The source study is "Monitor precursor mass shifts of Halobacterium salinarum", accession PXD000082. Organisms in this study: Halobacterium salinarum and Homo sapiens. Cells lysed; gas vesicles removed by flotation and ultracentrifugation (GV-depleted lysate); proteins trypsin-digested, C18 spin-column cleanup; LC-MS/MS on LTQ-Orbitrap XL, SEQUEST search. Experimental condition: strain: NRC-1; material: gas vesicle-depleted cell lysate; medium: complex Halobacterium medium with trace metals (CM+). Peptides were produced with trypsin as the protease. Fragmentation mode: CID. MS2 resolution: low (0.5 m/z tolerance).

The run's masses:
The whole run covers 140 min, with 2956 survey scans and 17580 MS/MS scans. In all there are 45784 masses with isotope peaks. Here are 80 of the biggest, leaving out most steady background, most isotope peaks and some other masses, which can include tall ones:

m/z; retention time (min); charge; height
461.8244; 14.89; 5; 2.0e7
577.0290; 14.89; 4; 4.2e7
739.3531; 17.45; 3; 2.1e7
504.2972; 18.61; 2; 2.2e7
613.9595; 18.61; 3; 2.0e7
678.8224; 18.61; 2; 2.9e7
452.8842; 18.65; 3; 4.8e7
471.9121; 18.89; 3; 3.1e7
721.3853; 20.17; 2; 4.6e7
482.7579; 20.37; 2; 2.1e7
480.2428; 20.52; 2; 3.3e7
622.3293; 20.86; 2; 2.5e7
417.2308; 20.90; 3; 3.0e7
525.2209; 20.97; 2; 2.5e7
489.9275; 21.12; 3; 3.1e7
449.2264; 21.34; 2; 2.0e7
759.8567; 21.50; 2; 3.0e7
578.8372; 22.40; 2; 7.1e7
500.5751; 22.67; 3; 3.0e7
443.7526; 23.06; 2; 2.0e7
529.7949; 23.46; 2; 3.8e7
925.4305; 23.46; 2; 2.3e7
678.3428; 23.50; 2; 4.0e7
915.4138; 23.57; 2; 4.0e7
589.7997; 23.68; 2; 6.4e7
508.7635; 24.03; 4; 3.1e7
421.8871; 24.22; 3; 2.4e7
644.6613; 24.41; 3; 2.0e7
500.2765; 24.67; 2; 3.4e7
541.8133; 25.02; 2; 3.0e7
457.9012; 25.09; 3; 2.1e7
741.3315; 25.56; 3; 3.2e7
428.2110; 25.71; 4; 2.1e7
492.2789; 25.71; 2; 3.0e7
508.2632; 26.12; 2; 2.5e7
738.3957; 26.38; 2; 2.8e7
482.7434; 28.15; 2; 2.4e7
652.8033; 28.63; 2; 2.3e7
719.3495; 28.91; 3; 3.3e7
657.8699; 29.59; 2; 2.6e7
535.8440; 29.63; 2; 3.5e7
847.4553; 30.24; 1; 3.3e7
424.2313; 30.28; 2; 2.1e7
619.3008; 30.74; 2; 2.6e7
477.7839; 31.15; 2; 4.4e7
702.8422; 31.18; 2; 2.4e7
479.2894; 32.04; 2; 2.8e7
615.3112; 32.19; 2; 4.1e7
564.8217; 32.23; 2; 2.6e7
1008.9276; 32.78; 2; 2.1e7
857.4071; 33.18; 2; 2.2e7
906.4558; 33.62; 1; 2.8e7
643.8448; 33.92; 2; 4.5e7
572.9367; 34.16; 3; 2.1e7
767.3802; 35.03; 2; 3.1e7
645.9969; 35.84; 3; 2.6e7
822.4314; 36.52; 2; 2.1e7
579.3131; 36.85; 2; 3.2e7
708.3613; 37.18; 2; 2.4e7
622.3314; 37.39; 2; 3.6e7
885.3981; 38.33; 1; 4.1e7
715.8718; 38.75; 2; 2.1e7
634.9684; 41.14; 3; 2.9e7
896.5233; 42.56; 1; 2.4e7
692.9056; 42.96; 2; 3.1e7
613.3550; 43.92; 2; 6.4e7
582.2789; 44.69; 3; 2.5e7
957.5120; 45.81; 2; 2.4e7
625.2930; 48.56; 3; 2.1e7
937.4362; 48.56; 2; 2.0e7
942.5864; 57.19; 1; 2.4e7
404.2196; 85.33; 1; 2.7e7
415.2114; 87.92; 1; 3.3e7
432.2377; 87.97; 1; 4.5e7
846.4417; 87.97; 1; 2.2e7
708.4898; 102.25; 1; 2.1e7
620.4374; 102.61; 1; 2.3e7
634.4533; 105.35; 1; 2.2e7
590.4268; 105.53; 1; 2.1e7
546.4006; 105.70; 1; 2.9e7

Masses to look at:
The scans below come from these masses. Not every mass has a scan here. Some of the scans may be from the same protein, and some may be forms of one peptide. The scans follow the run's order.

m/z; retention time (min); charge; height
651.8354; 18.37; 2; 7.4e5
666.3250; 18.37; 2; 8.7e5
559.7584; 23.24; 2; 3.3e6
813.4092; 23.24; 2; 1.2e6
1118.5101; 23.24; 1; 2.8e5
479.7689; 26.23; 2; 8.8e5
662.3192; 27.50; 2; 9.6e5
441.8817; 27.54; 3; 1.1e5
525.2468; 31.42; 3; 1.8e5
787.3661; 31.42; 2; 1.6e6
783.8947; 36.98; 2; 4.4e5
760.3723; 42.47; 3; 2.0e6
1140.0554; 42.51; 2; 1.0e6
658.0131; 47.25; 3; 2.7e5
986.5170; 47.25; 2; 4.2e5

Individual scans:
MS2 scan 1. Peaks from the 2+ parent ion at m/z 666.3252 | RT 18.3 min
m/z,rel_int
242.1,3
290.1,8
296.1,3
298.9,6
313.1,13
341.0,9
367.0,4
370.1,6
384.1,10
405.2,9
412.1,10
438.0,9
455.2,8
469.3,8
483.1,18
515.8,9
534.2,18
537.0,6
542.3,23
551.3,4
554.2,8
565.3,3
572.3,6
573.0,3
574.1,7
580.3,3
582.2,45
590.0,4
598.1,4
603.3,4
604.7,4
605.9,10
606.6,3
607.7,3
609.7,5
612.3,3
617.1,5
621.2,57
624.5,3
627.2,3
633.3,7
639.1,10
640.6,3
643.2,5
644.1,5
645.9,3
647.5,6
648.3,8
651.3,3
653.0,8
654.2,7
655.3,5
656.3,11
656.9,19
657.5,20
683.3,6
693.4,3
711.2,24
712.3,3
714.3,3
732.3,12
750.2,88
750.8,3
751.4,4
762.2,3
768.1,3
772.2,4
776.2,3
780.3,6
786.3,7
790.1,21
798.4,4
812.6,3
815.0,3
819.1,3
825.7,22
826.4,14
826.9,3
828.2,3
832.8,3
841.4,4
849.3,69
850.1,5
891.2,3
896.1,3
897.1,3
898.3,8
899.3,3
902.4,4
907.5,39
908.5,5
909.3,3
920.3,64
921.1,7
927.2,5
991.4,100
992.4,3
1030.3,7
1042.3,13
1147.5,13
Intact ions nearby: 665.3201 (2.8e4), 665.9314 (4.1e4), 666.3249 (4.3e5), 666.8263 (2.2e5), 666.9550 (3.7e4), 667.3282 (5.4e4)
Matched peaks:
y2 +DR 290.1
y3 +D 405.2
y4 +E 534.2
y5 +S 621.2
y6 +E 750.2
y7 +V 849.3
y8 +A 920.3
y9 +A 991.4
y11 +GV 1147.5
b3 +IAG 242.1
b5 +VA 412.1
b6 +A 483.1
b7 +V 582.2
b8 +E 711.2
b9 +S 798.4
y6-18 732.3
y8-18 902.4
b9-18 780.3
a4 313.1
precursor-18(2+) 657.5
b8 M+1 712.3
y8 M+1 921.1
y9 M+1 992.4
Match: IAGVAAVESEDDR
How sure: 99%

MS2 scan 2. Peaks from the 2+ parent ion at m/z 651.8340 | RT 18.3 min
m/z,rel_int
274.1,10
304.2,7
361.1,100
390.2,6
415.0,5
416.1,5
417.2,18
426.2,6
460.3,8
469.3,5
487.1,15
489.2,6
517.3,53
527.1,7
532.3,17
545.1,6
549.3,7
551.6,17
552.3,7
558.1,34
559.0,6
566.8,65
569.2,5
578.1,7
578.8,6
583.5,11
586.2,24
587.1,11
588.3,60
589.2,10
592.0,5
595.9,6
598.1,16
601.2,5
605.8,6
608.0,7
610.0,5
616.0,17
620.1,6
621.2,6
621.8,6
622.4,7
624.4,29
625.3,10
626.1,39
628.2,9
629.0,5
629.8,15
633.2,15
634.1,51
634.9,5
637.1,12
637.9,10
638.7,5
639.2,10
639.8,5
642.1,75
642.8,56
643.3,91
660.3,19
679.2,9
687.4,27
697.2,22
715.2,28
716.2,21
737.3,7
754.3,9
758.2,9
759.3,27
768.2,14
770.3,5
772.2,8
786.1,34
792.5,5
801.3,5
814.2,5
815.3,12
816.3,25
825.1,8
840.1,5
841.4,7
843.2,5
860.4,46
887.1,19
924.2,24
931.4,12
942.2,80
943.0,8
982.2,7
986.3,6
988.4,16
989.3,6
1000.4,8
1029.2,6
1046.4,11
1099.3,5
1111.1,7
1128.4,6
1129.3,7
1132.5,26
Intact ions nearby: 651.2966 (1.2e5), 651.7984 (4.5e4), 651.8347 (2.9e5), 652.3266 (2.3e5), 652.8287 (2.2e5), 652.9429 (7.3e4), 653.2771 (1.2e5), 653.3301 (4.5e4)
Matched peaks:
y2 +VR 274.1
y3 +S 361.1
y4 +V 460.3
y5 +G 517.3
y6 +A 588.3
y7 +V 687.4
y8 +E 816.3
y9 +D 931.4
y10 +G 988.4
y12 +GS 1132.5
y12(2+) 566.8
b6 487.1
b7 +E 616.0
b8 +V 715.2
b9 +A 786.1
b10 +G 843.2
b11 +V 942.2
b13 +SV 1128.4
b7-18 598.1
b8-18 697.2
b9-18 768.2
b11-18 924.2
precursor-18(2+) 642.8
y6 M+1 589.2
b11 M+1 943.0
y10 M+1 989.3
Match: AVGSGDEVAGVSVR
How sure: 99%

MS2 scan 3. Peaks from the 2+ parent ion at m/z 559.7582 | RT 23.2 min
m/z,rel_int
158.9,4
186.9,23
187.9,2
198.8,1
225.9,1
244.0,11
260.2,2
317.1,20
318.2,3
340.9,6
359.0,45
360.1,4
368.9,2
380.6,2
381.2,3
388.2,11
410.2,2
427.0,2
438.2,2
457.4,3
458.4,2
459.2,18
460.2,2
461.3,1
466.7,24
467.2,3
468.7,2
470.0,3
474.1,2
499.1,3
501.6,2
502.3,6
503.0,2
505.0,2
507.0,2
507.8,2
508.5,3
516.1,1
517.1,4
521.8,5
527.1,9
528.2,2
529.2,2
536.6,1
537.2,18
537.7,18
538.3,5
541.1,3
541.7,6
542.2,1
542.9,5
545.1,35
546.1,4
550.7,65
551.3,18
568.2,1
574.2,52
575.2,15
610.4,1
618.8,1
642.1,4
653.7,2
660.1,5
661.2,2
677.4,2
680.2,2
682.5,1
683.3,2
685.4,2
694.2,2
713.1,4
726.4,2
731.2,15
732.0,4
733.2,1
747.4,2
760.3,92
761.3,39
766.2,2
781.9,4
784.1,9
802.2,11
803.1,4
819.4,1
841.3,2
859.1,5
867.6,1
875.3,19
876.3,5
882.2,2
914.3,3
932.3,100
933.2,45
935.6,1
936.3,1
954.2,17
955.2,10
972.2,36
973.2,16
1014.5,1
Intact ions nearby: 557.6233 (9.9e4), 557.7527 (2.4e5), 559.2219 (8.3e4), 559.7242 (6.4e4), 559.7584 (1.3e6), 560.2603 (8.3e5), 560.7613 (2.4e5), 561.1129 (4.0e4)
Matched peaks:
y2 +IK 260.2
y3 +G 317.1
y4 +A 388.2
y5 +A 459.2
y6 +D 574.2
y7 +W 760.3
y7(2+) 380.6
y8 +D 875.3
y8(2+) 438.2
y9 +G 932.3
y9(2+) 466.7
y10(2+) +A 502.3
b2 +DA 186.9
b3 +G 244.0
b4 +D 359.0
b5 +W 545.1
b6 +D 660.1
b7 +A 731.2
b8 +A 802.2
b9 +G 859.1
b10 +I 972.2
y9-18 914.3
b4-18 340.9
b5-18 527.1
b6-18 642.1
b7-18 713.1
b8-18 784.1
b10-18 954.2
a5 517.1
precursor-18(2+) 550.7
b4 M+1 360.1
y5 M+1 460.2
b5-18 M+1 528.2
b5 M+1 546.1
y6 M+1 575.2
b6 M+1 661.2
b7 M+1 732.0
y7 M+1 761.3
b8 M+1 803.1
y8 M+1 876.3
y9 M+1 933.2
b10-18 M+1 955.2
b10 M+1 973.2
Match: DAGDWDAAGIK
How sure: 99%

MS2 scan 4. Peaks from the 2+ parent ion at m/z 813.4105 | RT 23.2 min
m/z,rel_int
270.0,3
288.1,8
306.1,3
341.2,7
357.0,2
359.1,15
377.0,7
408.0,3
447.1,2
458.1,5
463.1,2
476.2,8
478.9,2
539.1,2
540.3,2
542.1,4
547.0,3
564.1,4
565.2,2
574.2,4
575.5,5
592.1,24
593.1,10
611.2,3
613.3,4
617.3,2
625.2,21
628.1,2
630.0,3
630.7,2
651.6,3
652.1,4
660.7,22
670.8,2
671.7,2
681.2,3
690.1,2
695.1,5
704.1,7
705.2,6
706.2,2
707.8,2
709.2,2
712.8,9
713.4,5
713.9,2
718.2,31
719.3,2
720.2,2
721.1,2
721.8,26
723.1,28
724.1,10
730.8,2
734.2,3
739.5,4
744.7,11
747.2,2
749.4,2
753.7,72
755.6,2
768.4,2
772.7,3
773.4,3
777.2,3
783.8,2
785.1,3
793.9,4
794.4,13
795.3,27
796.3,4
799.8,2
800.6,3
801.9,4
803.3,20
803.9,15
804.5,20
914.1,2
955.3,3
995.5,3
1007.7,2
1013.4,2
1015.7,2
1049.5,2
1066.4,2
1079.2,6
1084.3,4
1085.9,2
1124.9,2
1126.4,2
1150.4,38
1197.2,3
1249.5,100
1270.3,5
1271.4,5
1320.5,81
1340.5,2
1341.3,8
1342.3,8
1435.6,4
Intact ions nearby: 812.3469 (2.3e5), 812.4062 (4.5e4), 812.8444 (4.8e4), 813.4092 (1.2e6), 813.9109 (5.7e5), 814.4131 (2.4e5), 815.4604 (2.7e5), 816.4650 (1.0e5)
Matched peaks:
y3 +DAT 306.1
y4 +A 377.0
y5 +V 476.2
y6 +A 547.0
y11 1084.3
y12(2+) +V 592.1
b7 542.1
b8 +A 613.3
b13 1150.4
b14 +V 1249.5
b14(2+) 625.2
b15 +A 1320.5
b15(2+) 660.7
b16 +D 1435.6
b16(2+) 718.2
y4-18 359.1
y5-18 458.1
b17(2+) or y17-18(2+) 753.7
precursor-18(2+) 804.5
Match: TGAAAAVATDHLAVADAT
How sure: 99%

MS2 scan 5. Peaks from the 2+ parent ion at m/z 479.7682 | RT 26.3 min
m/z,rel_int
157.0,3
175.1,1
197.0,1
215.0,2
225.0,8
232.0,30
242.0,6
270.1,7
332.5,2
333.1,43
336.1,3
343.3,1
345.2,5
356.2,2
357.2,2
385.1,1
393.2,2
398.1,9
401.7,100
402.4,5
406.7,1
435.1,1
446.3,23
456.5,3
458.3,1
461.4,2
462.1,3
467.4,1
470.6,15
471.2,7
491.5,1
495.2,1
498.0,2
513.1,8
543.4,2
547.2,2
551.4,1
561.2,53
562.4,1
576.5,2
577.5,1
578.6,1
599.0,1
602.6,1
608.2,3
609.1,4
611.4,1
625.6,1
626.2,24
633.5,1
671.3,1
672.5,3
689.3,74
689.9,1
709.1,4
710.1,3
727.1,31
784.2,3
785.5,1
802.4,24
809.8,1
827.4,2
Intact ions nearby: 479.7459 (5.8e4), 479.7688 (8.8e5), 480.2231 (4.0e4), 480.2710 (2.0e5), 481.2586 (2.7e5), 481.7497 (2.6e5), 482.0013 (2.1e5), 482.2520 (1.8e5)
Matched peaks:
y2 +GR 232.0
y3 +T 333.1
y4 +I 446.3
y5 +D 561.2
y6 +Q 689.3
y6(2+) 345.2
y7 +I 802.4
y7(2+) 401.7
b3 +GVI 270.1
b4 +Q 398.1
b5 +D 513.1
b6 +I 626.2
b7 +T 727.1
b6-18 608.2
b6-17 609.1
a3 242.0
precursor-18(2+) 470.6
y5 M+1 562.4
Match: GVIQDITGR
How sure: 99%

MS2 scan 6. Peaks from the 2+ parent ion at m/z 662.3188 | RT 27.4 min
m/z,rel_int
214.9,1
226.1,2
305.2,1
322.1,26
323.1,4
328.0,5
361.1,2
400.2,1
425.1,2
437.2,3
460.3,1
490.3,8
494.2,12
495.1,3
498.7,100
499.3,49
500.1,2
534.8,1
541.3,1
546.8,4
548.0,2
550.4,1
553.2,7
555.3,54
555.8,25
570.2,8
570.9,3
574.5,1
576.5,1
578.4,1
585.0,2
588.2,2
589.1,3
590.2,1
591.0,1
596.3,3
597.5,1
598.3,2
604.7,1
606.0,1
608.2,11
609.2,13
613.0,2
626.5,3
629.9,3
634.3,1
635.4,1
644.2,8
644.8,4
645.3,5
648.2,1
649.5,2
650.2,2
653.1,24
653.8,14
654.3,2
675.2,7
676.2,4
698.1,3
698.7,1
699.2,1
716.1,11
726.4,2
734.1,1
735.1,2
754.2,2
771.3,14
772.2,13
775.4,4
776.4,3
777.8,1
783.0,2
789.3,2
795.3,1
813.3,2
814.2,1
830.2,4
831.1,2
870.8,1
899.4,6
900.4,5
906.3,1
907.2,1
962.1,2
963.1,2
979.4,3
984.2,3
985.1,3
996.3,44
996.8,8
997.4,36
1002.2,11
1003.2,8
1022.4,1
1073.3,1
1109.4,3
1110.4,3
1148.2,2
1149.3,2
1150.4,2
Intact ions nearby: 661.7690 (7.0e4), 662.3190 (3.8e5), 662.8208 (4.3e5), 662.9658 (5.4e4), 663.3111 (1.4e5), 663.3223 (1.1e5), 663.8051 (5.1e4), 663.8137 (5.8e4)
Matched peaks:
y2 +FR 322.1
y3 +D 437.2
y4 +G 494.2
y5 +N 608.2
y6 +Y 771.3
y7 +Q 899.4
y8 +P 996.3
y8(2+) 498.7
y9 +L 1109.4
y9(2+) 555.3
b3 +VDL 328.0
b5 +PQ 553.2
b6 +Y 716.1
b7 +N 830.2
b9 +GD 1002.2
y8-17 979.4
precursor-18(2+) 653.1
y4 M+1 495.1
b7 M+1 831.1
b9 M+1 1003.2
y9 M+1 1110.4
Match: VDLPQYNGDFR
How sure: 99%

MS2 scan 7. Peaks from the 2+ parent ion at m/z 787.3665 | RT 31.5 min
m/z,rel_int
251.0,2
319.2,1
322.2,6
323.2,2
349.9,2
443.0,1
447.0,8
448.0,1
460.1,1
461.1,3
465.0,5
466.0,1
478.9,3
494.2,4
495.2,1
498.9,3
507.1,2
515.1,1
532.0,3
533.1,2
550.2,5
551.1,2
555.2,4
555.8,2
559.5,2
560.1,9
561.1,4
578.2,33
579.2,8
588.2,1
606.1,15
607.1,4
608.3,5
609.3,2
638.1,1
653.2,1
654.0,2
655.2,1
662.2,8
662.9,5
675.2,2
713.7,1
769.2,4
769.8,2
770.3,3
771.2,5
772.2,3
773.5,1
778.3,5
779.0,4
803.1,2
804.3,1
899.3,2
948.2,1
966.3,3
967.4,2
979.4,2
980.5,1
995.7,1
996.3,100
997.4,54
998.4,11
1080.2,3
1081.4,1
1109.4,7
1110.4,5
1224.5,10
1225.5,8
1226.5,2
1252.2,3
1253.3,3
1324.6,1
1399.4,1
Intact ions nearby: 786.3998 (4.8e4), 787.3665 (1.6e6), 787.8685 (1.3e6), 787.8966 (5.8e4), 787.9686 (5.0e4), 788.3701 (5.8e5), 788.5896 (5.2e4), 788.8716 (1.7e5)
Relative to scan 6, this peptide measures about 250.10 Da heavier. Recurring here: scan 6's y4, y5, y6, y8 and y9(2+). Moved by the same mass: that scan's b3 to 578.2 (b5 here), b6 to 966.3 (b8 here).
Matched peaks:
y4 494.2
y5 +N 608.3
y6 +Y 771.2
y8 +PQ 996.3
y9(2+) +L 555.2
y10 +D 1224.5
y11(2+) +V 662.2
b2 +SY 251.0
b4 +VD 465.0
b5 +L 578.2
b8 +PQY 966.3
y8-17 979.4
b4-18 447.0
b5-18 560.1
a5 550.2
precursor-18(2+) 778.3
b4-18 M+1 448.0
b4 M+1 466.0
y4 M+1 495.2
b5-18 M+1 561.1
b5 M+1 579.2
y5 M+1 609.3
y6 M+1 772.2
b8 M+1 967.4
y8-17 M+1 980.5
y8 M+1 997.4
y10 M+1 1225.5
Match: SYVDLPQYNGDFR
How sure: 99%

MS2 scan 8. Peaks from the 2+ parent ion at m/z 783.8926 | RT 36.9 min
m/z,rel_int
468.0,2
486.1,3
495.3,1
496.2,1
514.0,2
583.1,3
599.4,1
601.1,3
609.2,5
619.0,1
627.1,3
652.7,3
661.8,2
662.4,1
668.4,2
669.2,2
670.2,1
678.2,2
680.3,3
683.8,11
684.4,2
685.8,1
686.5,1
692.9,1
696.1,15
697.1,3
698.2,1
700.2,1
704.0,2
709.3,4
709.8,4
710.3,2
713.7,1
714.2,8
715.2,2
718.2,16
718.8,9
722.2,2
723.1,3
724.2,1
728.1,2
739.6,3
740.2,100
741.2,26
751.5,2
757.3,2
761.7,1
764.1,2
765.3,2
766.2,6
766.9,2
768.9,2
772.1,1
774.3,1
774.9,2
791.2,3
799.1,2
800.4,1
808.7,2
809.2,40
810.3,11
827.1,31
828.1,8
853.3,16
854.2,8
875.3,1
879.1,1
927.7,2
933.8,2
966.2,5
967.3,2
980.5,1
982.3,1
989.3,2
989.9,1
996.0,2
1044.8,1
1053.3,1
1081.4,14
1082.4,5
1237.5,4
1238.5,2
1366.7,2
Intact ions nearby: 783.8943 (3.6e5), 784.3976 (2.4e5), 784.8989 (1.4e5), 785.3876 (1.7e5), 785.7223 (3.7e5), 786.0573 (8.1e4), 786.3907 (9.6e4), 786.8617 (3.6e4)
Matched peaks:
y6 740.2
y7 +I 853.3
y9 +DI 1081.4
y11 +GV 1237.5
y12 +E 1366.7
y12(2+) 683.8
b5 486.1
b6 +D 601.1
b7 +I 714.2
b8 +I 827.1
b13(2+) 718.2
y6-18 722.2
y6-17 723.1
b5-18 468.0
b6-18 583.1
b7-18 696.1
b8-18 809.2
precursor-18(2+) 774.9
b7-18 M+1 697.1
b7 M+1 715.2
y6-17 M+1 724.2
y6 M+1 741.2
b8-18 M+1 810.3
b8 M+1 828.1
y7 M+1 854.2
y9 M+1 1082.4
y11 M+1 1238.5
Match: TVEGVDIIPEHNML
How sure: 99%

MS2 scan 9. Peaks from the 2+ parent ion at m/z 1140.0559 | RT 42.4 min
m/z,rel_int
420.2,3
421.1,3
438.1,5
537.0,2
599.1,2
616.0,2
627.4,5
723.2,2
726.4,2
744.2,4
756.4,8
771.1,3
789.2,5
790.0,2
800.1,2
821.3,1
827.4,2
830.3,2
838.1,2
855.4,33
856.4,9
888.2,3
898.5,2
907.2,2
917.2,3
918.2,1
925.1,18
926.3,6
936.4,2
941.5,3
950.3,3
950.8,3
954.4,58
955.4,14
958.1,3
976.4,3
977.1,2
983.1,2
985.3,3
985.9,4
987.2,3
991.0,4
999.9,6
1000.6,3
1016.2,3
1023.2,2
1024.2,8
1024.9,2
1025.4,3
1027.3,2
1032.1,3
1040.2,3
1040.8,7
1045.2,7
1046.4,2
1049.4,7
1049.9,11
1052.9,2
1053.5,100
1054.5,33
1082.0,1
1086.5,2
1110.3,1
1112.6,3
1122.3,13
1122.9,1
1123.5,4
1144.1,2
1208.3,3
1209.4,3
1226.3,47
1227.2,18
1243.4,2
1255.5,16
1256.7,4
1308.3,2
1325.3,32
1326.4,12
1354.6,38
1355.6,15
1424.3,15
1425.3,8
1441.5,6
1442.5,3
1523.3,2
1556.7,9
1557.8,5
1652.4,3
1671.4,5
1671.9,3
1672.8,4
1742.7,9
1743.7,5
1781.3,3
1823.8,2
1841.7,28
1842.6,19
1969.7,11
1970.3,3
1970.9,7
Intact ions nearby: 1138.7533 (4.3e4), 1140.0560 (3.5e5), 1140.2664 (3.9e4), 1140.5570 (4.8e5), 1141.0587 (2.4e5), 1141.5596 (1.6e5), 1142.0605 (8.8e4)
Matched peaks:
y3 +QQY 438.1
y6 +DAV 723.2
y8 +SD 925.1
y9 +V 1024.2
y11 +SD 1226.3
y12 +V 1325.3
y13 +V 1424.3
b6 756.4
b7 +V 855.4
b8 +V 954.4
b9 +V 1053.5
b11 +SD 1255.5
b12 +V 1354.6
b13 +S 1441.5
b14 +D 1556.7
b16 +DA 1742.7
b17 +V 1841.7
b18 +Q 1969.7
b19(2+) +Q 1049.9
y11-18 1208.3
y12-17 1308.3
a7 827.4
a9 1025.4
b10-18 or y10-17 1122.3
b7 M+1 856.4
b8 M+1 955.4
b9 M+1 1054.5
y11 M+1 1227.2
b11 M+1 1256.7
y12 M+1 1326.4
b12 M+1 1355.6
y13 M+1 1425.3
b13 M+1 1442.5
b14 M+1 1557.8
b16 M+1 1743.7
b17 M+1 1842.6
Match: IRDIEEVVVSDVSDDAVQQY
How sure: 99%

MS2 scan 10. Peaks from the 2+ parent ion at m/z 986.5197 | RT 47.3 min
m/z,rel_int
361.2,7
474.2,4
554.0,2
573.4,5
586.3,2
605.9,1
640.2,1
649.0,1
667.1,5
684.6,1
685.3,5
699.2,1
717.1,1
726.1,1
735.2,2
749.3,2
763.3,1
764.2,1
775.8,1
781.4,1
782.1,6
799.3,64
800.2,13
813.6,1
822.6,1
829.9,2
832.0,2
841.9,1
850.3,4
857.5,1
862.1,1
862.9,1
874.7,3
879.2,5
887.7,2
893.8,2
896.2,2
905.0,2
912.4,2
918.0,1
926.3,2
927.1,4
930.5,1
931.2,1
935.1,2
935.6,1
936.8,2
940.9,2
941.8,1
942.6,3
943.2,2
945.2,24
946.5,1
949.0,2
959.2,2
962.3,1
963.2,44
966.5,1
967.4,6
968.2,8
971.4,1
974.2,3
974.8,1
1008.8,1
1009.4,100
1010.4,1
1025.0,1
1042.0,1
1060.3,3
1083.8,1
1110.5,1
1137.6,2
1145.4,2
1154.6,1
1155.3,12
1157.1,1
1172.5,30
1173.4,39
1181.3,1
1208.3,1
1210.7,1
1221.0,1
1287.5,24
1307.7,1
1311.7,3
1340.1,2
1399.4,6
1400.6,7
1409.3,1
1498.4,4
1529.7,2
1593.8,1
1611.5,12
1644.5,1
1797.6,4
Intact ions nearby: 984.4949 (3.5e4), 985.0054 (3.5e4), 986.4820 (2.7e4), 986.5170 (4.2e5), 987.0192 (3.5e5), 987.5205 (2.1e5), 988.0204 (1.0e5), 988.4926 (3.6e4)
Matched peaks:
y3 +GER 361.2
y4 +I 474.2
y5 +V 573.4
y7 +PE 799.3
y9 +PI 1009.4
y10 +Y 1172.5
y11 +D 1287.5
y12 +I 1400.6
y15(2+) +LDE 879.2
b8 963.2
b9 +P 1060.3
b10 +I 1173.4
b12 +PE 1399.4
b13 +V 1498.4
b14 +I 1611.5
b16 +GE 1797.6
b6-18 667.1
b8-18 945.2
a10 1145.4
b10-18 or y10-17 1155.3
y9 M+1 1010.4
Match: TILDEIDYPIPEVIGER
How sure: 99%

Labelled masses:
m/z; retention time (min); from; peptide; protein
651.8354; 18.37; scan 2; AVGSGDEVAGVSVR; gyrA
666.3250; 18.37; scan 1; IAGVAAVESEDDR; gyrA
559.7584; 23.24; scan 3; DAGDWDAAGIK; ala
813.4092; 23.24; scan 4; TGAAAAVATDHLAVADAT; ala
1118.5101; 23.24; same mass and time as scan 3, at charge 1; DAGDWDAAGIK; ala
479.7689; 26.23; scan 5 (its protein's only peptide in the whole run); GVIQDITGR; histidine kinase (Q9HMY1) (rests on one peptide)
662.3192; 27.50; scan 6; VDLPQYNGDFR; ala
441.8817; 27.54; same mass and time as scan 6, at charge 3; VDLPQYNGDFR; ala
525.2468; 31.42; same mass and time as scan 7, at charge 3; SYVDLPQYNGDFR; ala
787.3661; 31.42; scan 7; SYVDLPQYNGDFR; ala
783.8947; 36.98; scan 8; TVEGVDIIPEHNML; sojE
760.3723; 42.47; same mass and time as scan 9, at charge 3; IRDIEEVVVSDVSDDAVQQY; ala
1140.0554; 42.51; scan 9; IRDIEEVVVSDVSDDAVQQY; ala
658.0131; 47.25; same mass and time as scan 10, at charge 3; TILDEIDYPIPEVIGER; sojE
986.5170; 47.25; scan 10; TILDEIDYPIPEVIGER; sojE

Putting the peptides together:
- Scans 1 and 2: 2 peptides of DNA gyrase subunit A (gyrA, Q9HR29). These scans cover residues 706-718 and 802-815 of its 824 residues.
- Scans 3, 4, 6, 7 and 9: 5 peptides of Alanine dehydrogenase (ala, A0A510N8W7). These scans cover residues 42-54, 61-71, 116-133 and 154-173 of its 328 residues.
- Scans 8 and 10: 2 peptides of Spo0A activation inhibitor (sojE, Q9HHL5). These scans cover residues 94-107 and 222-238 of its 305 residues.